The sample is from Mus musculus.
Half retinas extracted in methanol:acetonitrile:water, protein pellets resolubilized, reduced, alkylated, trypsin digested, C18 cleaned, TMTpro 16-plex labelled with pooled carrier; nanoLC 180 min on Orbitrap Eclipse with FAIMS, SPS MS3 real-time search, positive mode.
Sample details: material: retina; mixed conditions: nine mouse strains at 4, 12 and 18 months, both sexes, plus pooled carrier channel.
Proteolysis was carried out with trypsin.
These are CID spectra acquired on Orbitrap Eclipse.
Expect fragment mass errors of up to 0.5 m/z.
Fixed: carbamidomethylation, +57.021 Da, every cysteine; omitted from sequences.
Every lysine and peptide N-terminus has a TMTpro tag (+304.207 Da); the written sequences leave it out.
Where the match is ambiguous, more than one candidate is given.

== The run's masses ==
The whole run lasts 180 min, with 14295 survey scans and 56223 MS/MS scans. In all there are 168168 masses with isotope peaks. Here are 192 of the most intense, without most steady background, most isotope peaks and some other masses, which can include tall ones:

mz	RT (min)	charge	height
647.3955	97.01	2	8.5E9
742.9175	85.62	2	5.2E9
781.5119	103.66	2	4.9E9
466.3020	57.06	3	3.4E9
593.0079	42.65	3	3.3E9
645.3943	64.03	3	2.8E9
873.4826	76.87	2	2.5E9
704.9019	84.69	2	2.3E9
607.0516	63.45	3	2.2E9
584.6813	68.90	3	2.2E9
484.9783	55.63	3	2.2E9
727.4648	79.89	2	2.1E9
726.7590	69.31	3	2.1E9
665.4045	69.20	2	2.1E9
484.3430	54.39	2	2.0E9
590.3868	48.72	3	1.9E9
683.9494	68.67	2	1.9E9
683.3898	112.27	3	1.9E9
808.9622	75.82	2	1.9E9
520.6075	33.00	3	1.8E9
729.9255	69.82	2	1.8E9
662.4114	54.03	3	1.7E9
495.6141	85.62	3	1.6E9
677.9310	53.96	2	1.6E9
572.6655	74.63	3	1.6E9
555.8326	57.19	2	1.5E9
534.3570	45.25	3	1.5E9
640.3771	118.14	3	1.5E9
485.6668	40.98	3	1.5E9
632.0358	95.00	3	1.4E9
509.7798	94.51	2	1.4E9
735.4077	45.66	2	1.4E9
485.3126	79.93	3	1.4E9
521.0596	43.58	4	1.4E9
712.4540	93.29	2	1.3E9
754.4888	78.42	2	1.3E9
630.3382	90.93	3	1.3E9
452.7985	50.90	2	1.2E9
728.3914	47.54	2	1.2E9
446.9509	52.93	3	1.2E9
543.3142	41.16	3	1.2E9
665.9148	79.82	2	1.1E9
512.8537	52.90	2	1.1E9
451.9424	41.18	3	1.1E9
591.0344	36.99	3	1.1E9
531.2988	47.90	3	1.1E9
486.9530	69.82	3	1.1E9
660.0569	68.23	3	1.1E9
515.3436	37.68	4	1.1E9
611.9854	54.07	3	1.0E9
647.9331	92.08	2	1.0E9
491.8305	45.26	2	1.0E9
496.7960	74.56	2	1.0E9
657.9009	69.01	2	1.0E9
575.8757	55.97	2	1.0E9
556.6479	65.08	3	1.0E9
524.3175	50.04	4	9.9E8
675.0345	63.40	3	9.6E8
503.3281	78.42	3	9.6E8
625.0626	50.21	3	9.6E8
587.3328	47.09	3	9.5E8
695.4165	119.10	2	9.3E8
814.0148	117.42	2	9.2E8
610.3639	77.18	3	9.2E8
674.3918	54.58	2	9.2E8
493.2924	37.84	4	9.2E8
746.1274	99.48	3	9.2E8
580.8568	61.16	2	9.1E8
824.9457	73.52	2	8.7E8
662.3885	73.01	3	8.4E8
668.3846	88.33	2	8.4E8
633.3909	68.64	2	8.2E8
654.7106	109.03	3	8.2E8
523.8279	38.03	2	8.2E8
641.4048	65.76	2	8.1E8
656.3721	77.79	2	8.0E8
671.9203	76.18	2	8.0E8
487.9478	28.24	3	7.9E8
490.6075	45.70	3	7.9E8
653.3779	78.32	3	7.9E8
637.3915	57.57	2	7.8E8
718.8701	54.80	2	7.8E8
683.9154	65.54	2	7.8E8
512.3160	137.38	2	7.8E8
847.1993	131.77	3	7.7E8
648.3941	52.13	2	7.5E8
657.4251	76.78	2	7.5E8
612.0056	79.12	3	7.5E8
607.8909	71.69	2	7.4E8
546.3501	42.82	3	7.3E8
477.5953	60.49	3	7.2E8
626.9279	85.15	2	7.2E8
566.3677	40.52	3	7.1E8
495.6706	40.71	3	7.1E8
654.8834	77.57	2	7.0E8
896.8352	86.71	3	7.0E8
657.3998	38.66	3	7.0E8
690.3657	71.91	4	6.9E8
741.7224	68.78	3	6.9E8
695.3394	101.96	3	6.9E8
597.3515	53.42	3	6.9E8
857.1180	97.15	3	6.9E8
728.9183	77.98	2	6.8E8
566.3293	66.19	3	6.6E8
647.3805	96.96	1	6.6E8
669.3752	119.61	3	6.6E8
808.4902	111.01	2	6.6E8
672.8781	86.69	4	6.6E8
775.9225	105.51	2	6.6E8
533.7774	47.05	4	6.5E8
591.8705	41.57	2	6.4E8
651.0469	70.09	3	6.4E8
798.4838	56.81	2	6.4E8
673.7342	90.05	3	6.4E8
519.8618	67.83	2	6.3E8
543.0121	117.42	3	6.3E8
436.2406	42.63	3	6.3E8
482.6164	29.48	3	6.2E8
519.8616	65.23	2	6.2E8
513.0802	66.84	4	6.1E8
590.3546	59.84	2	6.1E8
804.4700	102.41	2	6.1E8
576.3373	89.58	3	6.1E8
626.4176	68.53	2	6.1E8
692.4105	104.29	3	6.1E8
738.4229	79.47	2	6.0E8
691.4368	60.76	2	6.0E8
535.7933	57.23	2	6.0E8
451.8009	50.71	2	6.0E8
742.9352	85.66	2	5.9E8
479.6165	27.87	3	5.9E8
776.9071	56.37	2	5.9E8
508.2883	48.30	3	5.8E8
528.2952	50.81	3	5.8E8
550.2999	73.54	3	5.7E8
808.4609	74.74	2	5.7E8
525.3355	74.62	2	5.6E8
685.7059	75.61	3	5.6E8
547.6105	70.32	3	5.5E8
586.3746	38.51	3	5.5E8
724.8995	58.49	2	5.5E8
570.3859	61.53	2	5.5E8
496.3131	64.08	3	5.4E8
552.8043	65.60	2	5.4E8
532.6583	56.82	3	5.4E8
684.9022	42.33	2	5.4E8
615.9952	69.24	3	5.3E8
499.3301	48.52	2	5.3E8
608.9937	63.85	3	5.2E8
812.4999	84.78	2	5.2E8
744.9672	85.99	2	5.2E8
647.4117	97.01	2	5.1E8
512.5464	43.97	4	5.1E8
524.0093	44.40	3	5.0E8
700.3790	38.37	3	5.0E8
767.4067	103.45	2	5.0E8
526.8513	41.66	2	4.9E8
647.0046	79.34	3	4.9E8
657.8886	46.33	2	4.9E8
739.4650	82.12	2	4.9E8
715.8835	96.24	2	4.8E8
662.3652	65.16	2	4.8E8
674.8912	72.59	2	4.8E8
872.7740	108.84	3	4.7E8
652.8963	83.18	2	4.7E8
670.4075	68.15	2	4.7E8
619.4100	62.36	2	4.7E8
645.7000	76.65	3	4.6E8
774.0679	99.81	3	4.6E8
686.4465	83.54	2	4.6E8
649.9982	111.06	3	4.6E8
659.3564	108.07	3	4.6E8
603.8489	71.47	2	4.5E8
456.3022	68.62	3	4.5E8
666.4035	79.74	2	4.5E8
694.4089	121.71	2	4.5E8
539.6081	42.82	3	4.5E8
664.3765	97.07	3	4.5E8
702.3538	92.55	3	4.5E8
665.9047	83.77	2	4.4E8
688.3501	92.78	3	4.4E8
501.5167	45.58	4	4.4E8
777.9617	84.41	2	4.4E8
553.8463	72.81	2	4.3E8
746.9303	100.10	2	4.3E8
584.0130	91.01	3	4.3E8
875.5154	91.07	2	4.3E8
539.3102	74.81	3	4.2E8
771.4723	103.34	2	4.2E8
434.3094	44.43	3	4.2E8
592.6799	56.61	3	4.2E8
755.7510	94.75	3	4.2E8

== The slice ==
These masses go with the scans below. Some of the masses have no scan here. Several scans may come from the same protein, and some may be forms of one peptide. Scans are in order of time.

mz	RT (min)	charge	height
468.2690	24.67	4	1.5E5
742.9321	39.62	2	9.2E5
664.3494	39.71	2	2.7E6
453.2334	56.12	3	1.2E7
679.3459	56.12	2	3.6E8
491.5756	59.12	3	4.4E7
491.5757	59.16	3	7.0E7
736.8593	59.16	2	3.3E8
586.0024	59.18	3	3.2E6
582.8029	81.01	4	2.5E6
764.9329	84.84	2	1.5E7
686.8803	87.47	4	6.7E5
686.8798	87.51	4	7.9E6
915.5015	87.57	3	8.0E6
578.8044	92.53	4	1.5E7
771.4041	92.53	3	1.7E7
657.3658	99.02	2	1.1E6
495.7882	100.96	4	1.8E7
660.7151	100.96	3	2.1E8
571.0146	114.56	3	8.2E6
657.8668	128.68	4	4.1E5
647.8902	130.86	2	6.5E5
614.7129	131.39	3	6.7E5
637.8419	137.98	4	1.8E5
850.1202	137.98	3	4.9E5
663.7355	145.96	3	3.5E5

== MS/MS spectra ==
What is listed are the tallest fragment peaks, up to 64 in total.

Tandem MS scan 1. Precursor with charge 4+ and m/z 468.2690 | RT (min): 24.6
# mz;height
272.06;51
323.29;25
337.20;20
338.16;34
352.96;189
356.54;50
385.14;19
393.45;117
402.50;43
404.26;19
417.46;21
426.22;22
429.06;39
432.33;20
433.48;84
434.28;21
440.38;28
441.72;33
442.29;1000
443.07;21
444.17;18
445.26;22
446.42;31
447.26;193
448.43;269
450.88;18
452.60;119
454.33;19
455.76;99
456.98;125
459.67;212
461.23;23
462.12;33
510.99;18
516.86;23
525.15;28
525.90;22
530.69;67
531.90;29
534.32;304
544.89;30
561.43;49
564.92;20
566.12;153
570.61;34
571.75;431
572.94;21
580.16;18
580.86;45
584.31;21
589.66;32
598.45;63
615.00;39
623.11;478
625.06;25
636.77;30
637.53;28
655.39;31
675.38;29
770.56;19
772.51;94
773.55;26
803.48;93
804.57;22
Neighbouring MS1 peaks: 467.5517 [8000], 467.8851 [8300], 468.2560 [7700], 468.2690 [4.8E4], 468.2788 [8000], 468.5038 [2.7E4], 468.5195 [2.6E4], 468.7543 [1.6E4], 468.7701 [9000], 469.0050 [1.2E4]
Candidates:
1) QQNQHPEKPR 0.99
Source protein: Pericentriolar material 1 protein (Pcm1, Q9R0L6)
Fragment ions: [(352.96, "y3(2+)"), (433.48, "b1"), (434.28, "b1 isotope"), (456.98, "y5-H2O(2+)"), (534.32, "y6(2+)"), (561.43, "b2"), (566.12, "b9(3+)"), (598.45, "y7(2+)"), (675.38, "b3"), (803.48, "b4"), (804.57, "b4 isotope")]

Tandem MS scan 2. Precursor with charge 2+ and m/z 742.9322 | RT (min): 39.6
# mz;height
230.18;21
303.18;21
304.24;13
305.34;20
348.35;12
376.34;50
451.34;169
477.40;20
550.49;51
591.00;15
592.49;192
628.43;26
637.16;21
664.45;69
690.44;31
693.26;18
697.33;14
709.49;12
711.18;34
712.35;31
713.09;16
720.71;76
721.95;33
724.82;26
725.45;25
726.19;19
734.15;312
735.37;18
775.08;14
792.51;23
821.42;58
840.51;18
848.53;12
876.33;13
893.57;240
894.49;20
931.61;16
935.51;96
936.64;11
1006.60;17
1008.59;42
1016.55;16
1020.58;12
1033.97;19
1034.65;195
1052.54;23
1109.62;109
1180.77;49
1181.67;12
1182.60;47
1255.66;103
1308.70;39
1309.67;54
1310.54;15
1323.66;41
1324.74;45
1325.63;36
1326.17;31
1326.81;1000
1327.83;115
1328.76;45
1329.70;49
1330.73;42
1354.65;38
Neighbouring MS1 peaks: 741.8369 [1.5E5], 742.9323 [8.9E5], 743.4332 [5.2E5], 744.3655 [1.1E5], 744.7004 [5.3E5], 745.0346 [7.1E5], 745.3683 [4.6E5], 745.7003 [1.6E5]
Candidates:
1) ATDTQNVK 0.99
Source protein: Guanine nucleotide-binding protein G(t) subunit alpha-1 (Gnat1, P20612) (or a close relative)
Fragment ions: [(376.34, "b1"), (451.34, "y1"), (477.40, "b2"), (550.49, "y2"), (592.49, "b3"), (664.45, "y3"), (734.15, "p-H2O(2+)"), (792.51, "y4"), (821.42, "b5"), (893.57, "y5"), (894.49, "y5 isotope"), (935.51, "b6"), (936.64, "b6 isotope"), (1008.59, "y6"), (1016.55, "b7-H2O"), (1034.65, "b7"), (1109.62, "y7")]

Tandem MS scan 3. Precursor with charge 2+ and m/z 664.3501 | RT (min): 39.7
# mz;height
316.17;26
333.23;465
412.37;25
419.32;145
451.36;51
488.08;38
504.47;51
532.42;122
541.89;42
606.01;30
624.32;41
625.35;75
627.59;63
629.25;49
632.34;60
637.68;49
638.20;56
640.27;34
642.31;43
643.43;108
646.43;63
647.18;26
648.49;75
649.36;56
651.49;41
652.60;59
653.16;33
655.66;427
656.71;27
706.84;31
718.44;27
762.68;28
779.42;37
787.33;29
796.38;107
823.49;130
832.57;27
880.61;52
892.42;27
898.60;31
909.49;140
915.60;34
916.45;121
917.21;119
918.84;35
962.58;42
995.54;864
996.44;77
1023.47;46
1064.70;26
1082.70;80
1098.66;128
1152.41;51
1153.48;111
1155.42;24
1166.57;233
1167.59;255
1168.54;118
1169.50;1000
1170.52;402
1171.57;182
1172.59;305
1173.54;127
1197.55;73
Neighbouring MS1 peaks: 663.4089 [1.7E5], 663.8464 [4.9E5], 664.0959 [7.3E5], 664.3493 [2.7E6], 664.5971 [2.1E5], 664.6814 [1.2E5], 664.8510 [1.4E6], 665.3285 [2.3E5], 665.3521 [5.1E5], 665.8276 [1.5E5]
Candidates:
1) NIQYGDSAR 0.99
Source protein: Guanine nucleotide-binding protein G(t) subunit alpha-1 (Gnat1, P20612)
Fragment ions: [(316.17, "y3-NH3"), (333.23, "y3"), (419.32, "b1"), (504.47, "a2"), (532.42, "b2"), (643.43, "b3-NH3"), (655.66, "p-H2O(2+)"), (779.42, "y7-NH3"), (796.38, "y7"), (823.49, "b4"), (880.61, "b5"), (892.42, "y8-NH3"), (909.49, "y8"), (995.54, "b6"), (996.44, "b6 isotope"), (1082.70, "b7"), (1153.48, "b8")]

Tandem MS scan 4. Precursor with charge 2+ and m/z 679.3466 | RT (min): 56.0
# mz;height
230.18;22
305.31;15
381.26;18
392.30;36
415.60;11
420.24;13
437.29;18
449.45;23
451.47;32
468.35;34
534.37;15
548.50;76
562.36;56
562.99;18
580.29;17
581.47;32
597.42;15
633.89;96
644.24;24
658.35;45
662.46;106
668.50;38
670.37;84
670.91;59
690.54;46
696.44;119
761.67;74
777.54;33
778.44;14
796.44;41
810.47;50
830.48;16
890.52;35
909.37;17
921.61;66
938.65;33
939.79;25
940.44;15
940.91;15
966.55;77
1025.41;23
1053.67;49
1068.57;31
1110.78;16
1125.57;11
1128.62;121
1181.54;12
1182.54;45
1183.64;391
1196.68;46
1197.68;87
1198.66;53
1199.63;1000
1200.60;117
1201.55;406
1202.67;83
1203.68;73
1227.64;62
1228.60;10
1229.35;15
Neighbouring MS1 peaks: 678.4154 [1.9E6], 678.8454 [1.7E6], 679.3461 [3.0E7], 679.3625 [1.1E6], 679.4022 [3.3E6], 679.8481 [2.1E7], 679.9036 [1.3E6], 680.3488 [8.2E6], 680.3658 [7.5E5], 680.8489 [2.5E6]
Candidates:
1) SGIQACFDR 0.99
Source protein: Guanine nucleotide-binding protein G(t) subunit alpha-1 (Gnat1, P20612)
Fragment ions: [(392.30, "b1"), (437.29, "y3"), (449.45, "b2"), (562.36, "b3"), (662.46, "a4"), (668.50, "y5"), (670.37, "p-H2O(2+)"), (690.54, "b4"), (761.67, "b5"), (796.44, "y6"), (921.61, "b6"), (966.55, "y8"), (1068.57, "b7"), (1183.64, "b8")]

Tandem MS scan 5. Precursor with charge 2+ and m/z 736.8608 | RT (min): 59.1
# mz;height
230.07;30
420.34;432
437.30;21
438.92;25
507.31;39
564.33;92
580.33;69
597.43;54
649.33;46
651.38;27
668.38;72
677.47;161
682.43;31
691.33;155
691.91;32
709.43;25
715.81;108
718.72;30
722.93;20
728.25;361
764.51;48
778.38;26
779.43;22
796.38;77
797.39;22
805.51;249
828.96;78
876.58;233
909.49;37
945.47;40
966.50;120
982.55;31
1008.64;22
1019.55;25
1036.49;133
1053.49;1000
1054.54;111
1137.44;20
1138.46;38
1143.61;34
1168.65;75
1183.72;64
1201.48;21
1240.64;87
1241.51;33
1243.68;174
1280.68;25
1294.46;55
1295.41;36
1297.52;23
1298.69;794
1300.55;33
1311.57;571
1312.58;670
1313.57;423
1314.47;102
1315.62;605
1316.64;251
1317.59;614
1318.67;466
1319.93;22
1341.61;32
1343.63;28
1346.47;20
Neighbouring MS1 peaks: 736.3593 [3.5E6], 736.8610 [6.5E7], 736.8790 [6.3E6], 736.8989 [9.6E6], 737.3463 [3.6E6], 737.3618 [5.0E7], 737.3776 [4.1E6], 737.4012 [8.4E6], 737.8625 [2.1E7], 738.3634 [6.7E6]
Compared with scan 4, this peptide measures about 115.03 Da heavier. The peaks in common include scan 4's y3, y5, y6 and y8. Shifted by that mass: scan 4's b1 to 507.31 (b2 here), b2 to 564.33 (b3 here), b3 to 677.47 (b4 here), b4 to 805.51 (b5 here), b5 to 876.58 (b6 here).
Candidates:
1) DSGIQACFDR 0.99
Source protein: Guanine nucleotide-binding protein G(t) subunit alpha-1 (Gnat1, P20612)
Fragment ions: [(420.34, "b1"), (437.30, "y3"), (507.31, "b2"), (564.33, "b3"), (580.33, "y4-NH3"), (597.43, "y4"), (651.38, "y5-NH3"), (668.38, "y5"), (677.47, "b4"), (728.25, "p-H2O(2+)"), (778.38, "y6-H2O"), (796.38, "y6"), (797.39, "y6 isotope"), (805.51, "b5"), (876.58, "b6"), (909.49, "y7"), (966.50, "y8"), (1008.64, "a7"), (1019.55, "b7-NH3"), (1036.49, "b7 or y9-NH3"), (1053.49, "y9"), (1054.54, "y9 isotope"), (1183.72, "b8"), (1280.68, "b9-H2O"), (1298.69, "b9")]

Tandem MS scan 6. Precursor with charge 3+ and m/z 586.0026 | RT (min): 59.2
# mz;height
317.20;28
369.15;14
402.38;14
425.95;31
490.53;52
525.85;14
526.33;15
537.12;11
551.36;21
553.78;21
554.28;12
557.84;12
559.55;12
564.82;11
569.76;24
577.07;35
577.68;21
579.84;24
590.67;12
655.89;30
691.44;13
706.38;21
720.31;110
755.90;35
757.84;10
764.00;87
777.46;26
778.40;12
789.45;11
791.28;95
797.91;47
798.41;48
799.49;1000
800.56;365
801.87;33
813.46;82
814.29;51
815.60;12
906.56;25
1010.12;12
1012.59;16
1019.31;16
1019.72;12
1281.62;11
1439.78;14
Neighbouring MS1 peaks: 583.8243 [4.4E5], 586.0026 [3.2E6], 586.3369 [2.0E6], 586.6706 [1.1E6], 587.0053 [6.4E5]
Candidates:
1) KLEAEMEAAR 0.99
Source protein: Paraspeckle component 1 (Pspc1, Q8R326)
Fragment ions: [(317.20, "y3"), (425.95, "b2(2+)"), (490.53, "b3(2+)"), (655.89, "b6(2+)"), (706.38, "y6"), (720.31, "b7(2+)"), (755.90, "b8(2+)"), (777.46, "y7"), (778.40, "y7 isotope"), (791.28, "b9(2+)"), (906.56, "y8")]

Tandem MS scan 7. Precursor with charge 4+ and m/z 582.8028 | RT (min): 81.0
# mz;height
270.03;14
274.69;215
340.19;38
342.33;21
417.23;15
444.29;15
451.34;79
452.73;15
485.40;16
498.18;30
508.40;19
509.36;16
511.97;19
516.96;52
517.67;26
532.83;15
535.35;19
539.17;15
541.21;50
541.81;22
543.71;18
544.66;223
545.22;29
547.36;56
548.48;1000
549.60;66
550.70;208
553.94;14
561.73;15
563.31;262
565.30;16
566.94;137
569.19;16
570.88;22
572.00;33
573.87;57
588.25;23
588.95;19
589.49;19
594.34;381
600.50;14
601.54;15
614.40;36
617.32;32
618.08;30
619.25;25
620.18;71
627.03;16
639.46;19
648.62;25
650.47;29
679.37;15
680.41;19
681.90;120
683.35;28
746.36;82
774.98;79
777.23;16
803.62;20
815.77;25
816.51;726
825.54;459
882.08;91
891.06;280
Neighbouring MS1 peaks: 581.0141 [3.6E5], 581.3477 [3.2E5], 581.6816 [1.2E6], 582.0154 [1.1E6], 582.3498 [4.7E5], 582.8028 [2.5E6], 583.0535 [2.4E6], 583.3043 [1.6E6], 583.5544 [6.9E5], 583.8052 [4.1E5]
Candidates:
1) LM[Oxidation]HMADTIEEGTMPK 0.60
2) LMHM[Oxidation]ADTIEEGTMPK 0.35
Positional isomers that this scan does not fully resolve.
Source protein: Guanine nucleotide-binding protein G(t) subunit alpha-1 (Gnat1, P20612)
Fragment ions for the leading candidate: [(274.69, "y2(2+)"), (340.19, "y3(2+)"), (451.34, "y1"), (547.36, "b2-H2O"), (548.48, "y2 or y7(2+)"), (617.32, "b8(2+)"), (681.90, "b9(2+)"), (746.36, "b10(2+)"), (774.98, "b11(2+)"), (816.51, "b12-H2O(2+)"), (825.54, "b12(2+)"), (882.08, "b13-H2O(2+)"), (891.06, "b13(2+)")]

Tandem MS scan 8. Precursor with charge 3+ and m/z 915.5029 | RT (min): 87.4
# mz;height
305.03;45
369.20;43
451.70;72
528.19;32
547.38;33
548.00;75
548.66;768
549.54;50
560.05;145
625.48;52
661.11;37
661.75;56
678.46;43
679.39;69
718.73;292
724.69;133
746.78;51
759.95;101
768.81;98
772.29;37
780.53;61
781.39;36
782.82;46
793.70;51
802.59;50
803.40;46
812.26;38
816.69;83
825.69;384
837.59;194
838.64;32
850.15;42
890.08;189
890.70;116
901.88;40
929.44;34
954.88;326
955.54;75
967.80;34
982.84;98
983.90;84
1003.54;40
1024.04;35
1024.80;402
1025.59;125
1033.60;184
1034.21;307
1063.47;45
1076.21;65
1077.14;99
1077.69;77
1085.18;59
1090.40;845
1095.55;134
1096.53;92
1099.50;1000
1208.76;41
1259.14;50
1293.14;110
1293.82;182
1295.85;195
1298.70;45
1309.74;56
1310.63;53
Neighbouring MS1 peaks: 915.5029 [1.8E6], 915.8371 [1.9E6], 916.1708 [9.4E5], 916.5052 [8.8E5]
Candidates:
1) KLMHMADTIEEGTMPK 0.99
Source protein: Guanine nucleotide-binding protein G(t) subunit alpha-1 (Gnat1, P20612)
Fragment ions: [(548.66, "y2 or y7(2+)"), (560.05, "b4(2+)"), (625.48, "b5(2+)"), (661.11, "b6(2+)"), (679.39, "y3"), (718.73, "b7(2+)"), (768.81, "b8(2+)"), (780.53, "y4"), (781.39, "y4 isotope"), (816.69, "b9-H2O(2+)"), (825.69, "b9(2+)"), (837.59, "y5"), (838.64, "y5 isotope"), (890.08, "b10(2+)"), (954.88, "b11(2+)"), (1024.80, "b13-H2O(2+)"), (1033.60, "b13(2+)"), (1077.69, "y7-H2O"), (1090.40, "b14-H2O(2+)"), (1095.55, "y7"), (1096.53, "y7 isotope"), (1099.50, "b14(2+)"), (1208.76, "y8"), (1309.74, "y9"), (1310.63, "y9 isotope")]

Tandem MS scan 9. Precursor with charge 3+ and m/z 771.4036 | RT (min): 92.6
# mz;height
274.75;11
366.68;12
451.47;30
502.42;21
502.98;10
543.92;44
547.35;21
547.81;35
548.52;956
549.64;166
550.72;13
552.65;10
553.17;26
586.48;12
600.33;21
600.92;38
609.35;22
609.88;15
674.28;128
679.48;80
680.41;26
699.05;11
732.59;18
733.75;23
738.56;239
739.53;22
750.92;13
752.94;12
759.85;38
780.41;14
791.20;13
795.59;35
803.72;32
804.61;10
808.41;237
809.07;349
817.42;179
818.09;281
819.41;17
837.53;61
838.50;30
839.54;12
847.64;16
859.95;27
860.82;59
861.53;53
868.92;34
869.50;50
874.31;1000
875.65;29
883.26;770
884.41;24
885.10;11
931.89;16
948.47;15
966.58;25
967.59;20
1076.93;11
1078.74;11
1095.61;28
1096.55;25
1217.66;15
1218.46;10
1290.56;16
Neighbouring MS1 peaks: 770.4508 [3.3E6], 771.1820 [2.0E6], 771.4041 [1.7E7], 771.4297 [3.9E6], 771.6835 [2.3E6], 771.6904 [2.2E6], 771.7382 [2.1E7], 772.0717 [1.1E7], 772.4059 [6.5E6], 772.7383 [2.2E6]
Compared with scan 8, this peptide measures about 432.30 Da lighter. The peaks in common include scan 8's y3, y5 and y7. Moved by the same mass, divided by the ion's charge: scan 8's b7(2+) to 502.42 (b6(2+) here), b9(2+) to 609.35 (b8(2+) here), b10(2+) to 674.28 (b9(2+) here), b11(2+) to 738.56 (b10(2+) here), b14(2+) to 883.26 (b13(2+) here).
Candidates:
1) LMHMADTIEEGTMPK 0.99
Source protein: Guanine nucleotide-binding protein G(t) subunit alpha-1 (Gnat1, P20612)
Fragment ions: [(451.47, "y1"), (502.42, "b6(2+)"), (543.92, "b7-H2O(2+)"), (548.52, "y2 or y7(2+)"), (553.17, "b7(2+)"), (609.35, "b8(2+)"), (674.28, "b9(2+)"), (679.48, "y3"), (680.41, "y3 isotope"), (738.56, "b10(2+)"), (808.41, "b12-H2O(2+)"), (817.42, "b4 or b12(2+)"), (837.53, "y5"), (838.50, "y5 isotope"), (874.31, "b13-H2O(2+) or y13-NH3(2+)"), (883.26, "b13(2+)"), (966.58, "y6"), (967.59, "y6 isotope"), (1095.61, "y7")]

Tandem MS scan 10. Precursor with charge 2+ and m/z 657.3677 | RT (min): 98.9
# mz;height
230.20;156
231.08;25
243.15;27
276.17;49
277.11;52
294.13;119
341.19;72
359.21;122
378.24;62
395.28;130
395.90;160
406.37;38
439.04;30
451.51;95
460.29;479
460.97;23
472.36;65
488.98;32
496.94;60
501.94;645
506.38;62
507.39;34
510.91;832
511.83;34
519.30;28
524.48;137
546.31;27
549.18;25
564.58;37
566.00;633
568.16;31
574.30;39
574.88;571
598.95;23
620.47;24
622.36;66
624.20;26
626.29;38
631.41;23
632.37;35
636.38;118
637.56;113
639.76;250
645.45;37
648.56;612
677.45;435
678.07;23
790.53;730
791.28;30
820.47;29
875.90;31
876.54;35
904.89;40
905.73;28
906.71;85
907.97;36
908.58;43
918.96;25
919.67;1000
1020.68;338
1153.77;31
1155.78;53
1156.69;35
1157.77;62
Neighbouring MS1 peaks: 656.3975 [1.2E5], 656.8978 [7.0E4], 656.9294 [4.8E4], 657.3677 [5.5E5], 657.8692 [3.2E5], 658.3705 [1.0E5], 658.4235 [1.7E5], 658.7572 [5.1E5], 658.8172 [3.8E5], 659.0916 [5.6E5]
Candidates:
1) TTGIIETQF 0.99
Source protein: Guanine nucleotide-binding protein G(t) subunit alpha-1 (Gnat1, P20612) (or a close relative)
Fragment ions: [(276.17, "y2-H2O"), (277.11, "y2-NH3"), (294.13, "y2"), (395.28, "y3"), (406.37, "b1"), (506.38, "y4-H2O"), (524.48, "y4"), (546.31, "b3-H2O"), (620.47, "y5-NH3"), (648.56, "p-H2O(2+)"), (677.45, "b4"), (790.53, "b5"), (908.58, "y8"), (919.67, "b6"), (1020.68, "b7")]

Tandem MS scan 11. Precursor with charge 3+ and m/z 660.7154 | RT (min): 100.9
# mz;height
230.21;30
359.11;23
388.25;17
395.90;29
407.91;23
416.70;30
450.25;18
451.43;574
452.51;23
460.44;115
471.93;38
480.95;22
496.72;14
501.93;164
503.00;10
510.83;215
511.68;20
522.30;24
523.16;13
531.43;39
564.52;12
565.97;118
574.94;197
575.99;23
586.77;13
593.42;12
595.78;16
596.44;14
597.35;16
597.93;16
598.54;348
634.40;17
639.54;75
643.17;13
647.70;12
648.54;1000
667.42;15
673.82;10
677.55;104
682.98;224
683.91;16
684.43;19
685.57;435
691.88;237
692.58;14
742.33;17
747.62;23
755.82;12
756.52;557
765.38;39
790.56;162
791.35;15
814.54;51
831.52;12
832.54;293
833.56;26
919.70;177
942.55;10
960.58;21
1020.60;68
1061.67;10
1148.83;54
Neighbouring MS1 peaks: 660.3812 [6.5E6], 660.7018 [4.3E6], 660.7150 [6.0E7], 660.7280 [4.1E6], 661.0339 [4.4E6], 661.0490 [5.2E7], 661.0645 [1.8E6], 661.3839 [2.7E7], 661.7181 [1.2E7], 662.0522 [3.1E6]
Against scan 10, the neutral mass is about 666.40 Da heavier. Recurring here: scan 10's b4, b5, b6 and b7. Shifted by that mass: that scan's y2 to 960.58 (y5 here), y3 to 1061.67 (y6 here).
Candidates:
1) TTGIIETQFSFK 0.99
Source protein: Guanine nucleotide-binding protein G(t) subunit alpha-1 (Gnat1, P20612) (or a close relative)
Fragment ions: [(395.90, "b5(2+)"), (451.43, "y1"), (452.51, "y1 isotope"), (460.44, "b6(2+)"), (480.95, "y5(2+)"), (501.93, "b7-H2O(2+)"), (510.83, "b7(2+)"), (531.43, "y6(2+)"), (565.97, "b8-H2O(2+)"), (574.94, "b8(2+)"), (598.54, "y2"), (639.54, "b9-H2O(2+)"), (648.54, "b9(2+)"), (677.55, "b4"), (682.98, "b10-H2O(2+)"), (685.57, "y3"), (691.88, "b10(2+)"), (756.52, "b11-H2O(2+)"), (790.56, "b5"), (814.54, "y4-H2O"), (832.54, "y4"), (833.56, "y4 isotope"), (919.70, "b6"), (960.58, "y5"), (1020.60, "b7"), (1061.67, "y6"), (1148.83, "b8")]

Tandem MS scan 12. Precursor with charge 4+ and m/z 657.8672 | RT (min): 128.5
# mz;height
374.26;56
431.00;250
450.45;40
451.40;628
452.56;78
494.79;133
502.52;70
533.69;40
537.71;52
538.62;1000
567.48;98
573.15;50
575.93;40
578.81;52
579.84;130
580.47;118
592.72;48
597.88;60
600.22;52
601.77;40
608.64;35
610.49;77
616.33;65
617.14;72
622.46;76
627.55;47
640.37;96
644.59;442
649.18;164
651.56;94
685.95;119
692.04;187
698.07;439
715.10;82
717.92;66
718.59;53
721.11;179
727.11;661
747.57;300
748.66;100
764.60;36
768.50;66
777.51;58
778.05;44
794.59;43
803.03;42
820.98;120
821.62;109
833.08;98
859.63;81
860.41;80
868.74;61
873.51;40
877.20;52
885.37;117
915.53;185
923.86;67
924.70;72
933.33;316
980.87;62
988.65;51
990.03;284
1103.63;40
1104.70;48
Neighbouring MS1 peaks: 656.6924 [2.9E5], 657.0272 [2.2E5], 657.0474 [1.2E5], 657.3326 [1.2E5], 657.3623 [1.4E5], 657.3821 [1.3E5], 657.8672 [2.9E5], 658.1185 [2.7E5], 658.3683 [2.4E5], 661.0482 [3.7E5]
Candidates:
1) ITVELQSTEEETAELLSK 0.99
Source protein: Inositol polyphosphate 1-phosphatase (Inpp1, P49442)
Fragment ions: [(431.00, "b5(2+)"), (451.40, "y1"), (452.56, "y1 isotope"), (538.62, "y2"), (644.59, "b9-H2O(2+)"), (651.56, "y3"), (727.11, "y10(2+)"), (747.57, "b4"), (748.66, "b4 isotope"), (764.60, "y4"), (777.51, "y11(2+)"), (820.98, "y12(2+)"), (833.08, "b12(2+)"), (859.63, "b13-H2O(2+)"), (885.37, "y13(2+)"), (933.33, "b14(2+)"), (988.65, "b6")]

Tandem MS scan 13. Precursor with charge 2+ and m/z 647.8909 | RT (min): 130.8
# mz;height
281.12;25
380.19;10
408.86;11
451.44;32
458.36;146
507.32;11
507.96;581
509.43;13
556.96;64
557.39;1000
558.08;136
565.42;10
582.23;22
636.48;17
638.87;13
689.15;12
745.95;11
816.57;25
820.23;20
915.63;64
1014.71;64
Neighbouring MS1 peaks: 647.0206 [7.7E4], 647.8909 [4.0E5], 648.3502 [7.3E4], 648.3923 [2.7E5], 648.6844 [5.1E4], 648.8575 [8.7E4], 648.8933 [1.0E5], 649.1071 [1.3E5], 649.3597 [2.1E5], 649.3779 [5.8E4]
Candidates:
1) VAPPFVVVY 0.90
Source protein: Cytochrome b-c1 complex subunit 8 (Uqcrq, Q9CQ69)
Fragment ions: [(281.12, "y2"), (380.19, "y3"), (458.36, "b2-NH3"), (816.57, "b5"), (820.23, "y7"), (915.63, "b6"), (1014.71, "b7")]

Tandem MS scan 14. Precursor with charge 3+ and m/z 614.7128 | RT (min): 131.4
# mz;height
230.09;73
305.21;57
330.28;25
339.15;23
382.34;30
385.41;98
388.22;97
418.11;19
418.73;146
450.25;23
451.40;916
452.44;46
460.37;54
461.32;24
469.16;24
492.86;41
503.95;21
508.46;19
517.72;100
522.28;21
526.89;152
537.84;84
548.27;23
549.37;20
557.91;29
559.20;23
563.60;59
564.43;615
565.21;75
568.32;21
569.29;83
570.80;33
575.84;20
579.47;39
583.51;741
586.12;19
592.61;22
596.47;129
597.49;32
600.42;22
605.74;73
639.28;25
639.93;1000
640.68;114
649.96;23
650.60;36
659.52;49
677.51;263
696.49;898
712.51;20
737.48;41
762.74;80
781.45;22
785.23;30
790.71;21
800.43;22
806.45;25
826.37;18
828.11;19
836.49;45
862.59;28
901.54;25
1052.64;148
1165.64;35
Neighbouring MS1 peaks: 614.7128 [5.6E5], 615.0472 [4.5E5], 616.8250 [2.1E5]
Candidates:
1) VFDAVTDIIIK 0.99
Source protein: Guanine nucleotide-binding protein G(t) subunit alpha-1 (Gnat1, P20612) (or a close relative)
Fragment ions: [(418.73, "b5(2+)"), (451.40, "y1"), (452.44, "y1 isotope"), (503.95, "y6(2+)"), (517.72, "b7-H2O(2+)"), (526.89, "b7(2+)"), (564.43, "y2"), (583.51, "b8(2+)"), (639.93, "b9(2+)"), (659.52, "y3-H2O"), (677.51, "y3"), (696.49, "b10(2+)"), (737.48, "b4"), (790.71, "y4"), (836.49, "b5"), (1052.64, "b7"), (1165.64, "b8")]

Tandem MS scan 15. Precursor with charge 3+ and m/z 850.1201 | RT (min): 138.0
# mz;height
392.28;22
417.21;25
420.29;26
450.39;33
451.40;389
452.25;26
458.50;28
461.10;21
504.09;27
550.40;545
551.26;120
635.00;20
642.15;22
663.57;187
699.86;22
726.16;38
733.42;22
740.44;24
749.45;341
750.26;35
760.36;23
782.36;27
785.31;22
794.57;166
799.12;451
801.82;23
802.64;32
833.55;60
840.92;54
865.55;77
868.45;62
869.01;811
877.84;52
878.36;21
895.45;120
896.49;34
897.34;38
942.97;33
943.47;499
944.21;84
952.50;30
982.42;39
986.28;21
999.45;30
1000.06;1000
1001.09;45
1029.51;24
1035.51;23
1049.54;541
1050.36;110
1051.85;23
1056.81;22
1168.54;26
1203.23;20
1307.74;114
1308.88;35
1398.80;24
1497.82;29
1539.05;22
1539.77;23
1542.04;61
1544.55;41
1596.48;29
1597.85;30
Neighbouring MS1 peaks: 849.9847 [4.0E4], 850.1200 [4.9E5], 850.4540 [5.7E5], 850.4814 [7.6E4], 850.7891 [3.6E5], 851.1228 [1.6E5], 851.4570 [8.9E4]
Candidates:
1) DGGTFISDADDVVSAMIVK 0.99
Source protein: Protein IWS1 homolog (Iws1, Q8C1D8)
Fragment ions: [(392.28, "a1"), (420.29, "b1"), (451.40, "y1"), (452.25, "y1 isotope"), (550.40, "y2"), (551.26, "y2 isotope"), (663.57, "y3"), (699.86, "b11(2+)"), (749.45, "b12(2+)"), (782.36, "b5"), (794.57, "y4"), (799.12, "b13(2+)"), (865.55, "y5"), (869.01, "b15-H2O(2+)"), (895.45, "b6"), (896.49, "b6 isotope"), (943.47, "b16(2+)"), (952.50, "y6"), (982.42, "b7"), (1000.06, "b17(2+)"), (1049.54, "b18(2+)"), (1051.85, "y7"), (1168.54, "b9"), (1398.80, "b11"), (1497.82, "b12")]

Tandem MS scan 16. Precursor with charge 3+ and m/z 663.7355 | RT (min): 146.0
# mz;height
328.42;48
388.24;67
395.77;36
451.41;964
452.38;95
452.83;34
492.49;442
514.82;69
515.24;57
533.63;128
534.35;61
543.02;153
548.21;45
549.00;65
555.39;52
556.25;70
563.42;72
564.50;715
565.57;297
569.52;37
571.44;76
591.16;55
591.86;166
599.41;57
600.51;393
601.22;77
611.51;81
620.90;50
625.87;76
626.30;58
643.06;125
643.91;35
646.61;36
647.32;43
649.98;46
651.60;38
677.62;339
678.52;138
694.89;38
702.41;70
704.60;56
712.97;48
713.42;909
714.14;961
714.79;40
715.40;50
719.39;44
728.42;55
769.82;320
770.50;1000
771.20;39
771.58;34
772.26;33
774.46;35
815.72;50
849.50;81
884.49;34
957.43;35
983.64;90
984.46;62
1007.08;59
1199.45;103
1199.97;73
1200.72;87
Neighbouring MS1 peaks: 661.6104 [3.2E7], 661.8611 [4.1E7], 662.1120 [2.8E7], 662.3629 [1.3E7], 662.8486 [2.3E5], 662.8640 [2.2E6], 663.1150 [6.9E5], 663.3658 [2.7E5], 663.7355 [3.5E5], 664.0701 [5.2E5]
Relative to scan 14, the neutral mass is about 147.07 Da heavier. Shared peaks include scan 14's y1, y2 and y3. Moved by the same mass, divided by the ion's charge: that scan's b4 to 884.49 (b5 here), b5 to 983.64 (b6 here), b5(2+) to 492.49 (b6(2+) here), b7(2+) to 600.51 (b8(2+) here), b9(2+) to 713.42 (b10(2+) here).
Candidates:
1) FVFDAVTDIIIK 0.99
Source protein: Guanine nucleotide-binding protein G(t) subunit alpha-1 (Gnat1, P20612) (or a close relative)
Fragment ions: [(451.41, "y1"), (492.49, "b6(2+)"), (543.02, "b7(2+)"), (564.50, "y2"), (565.57, "y2 isotope"), (600.51, "b8(2+)"), (646.61, "y9(2+)"), (677.62, "y3"), (678.52, "y3 isotope"), (713.42, "b10(2+)"), (769.82, "y11(2+)"), (884.49, "b5"), (983.64, "b6"), (984.46, "b6 isotope")]

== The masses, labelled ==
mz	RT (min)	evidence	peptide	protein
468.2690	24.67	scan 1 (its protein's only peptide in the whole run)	QQNQHPEKPR	Pcm1 (rests on one peptide)
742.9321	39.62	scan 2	ATDTQNVK	Gnat1 (or a close relative)
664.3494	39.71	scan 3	NIQYGDSAR	Gnat1
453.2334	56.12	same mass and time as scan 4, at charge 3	SGIQACFDR	Gnat1
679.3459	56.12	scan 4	SGIQACFDR	Gnat1
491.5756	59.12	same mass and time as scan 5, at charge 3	DSGIQACFDR	Gnat1
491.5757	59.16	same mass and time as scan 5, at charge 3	DSGIQACFDR	Gnat1
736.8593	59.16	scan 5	DSGIQACFDR	Gnat1
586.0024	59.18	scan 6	KLEAEMEAAR	Pspc1
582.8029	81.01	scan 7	LM[Oxidation]HMADTIEEGTMPK (site uncertain)	Gnat1
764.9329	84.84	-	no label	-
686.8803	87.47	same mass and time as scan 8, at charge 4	KLMHMADTIEEGTMPK	Gnat1
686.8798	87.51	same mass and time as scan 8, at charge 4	KLMHMADTIEEGTMPK	Gnat1
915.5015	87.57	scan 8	KLMHMADTIEEGTMPK	Gnat1
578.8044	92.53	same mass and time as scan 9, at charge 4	LMHMADTIEEGTMPK	Gnat1
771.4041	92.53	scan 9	LMHMADTIEEGTMPK	Gnat1
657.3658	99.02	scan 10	TTGIIETQF	Gnat1 (or a close relative)
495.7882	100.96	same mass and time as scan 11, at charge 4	TTGIIETQFSFK	Gnat1 (or a close relative)
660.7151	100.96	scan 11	TTGIIETQFSFK	Gnat1 (or a close relative)
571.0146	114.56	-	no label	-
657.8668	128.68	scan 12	ITVELQSTEEETAELLSK	Inpp1
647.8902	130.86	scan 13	VAPPFVVVY	Uqcrq
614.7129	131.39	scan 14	VFDAVTDIIIK	Gnat1 (or a close relative)
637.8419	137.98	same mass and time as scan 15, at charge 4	DGGTFISDADDVVSAMIVK	Iws1
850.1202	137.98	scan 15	DGGTFISDADDVVSAMIVK	Iws1
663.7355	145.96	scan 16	FVFDAVTDIIIK	Gnat1 (or a close relative)

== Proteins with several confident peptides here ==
- Scans 2, 3, 4, 5, 7, 8, 9, 10, 11, 14 and 16: 10 peptides of Guanine nucleotide-binding protein G(t) subunit alpha-1 (Gnat1, P20612). These scans cover residues 88-96, 102-117, 129-138, 177-188 and 322-341 of its 350 residues. 5 of the peptides could also come from a close relative.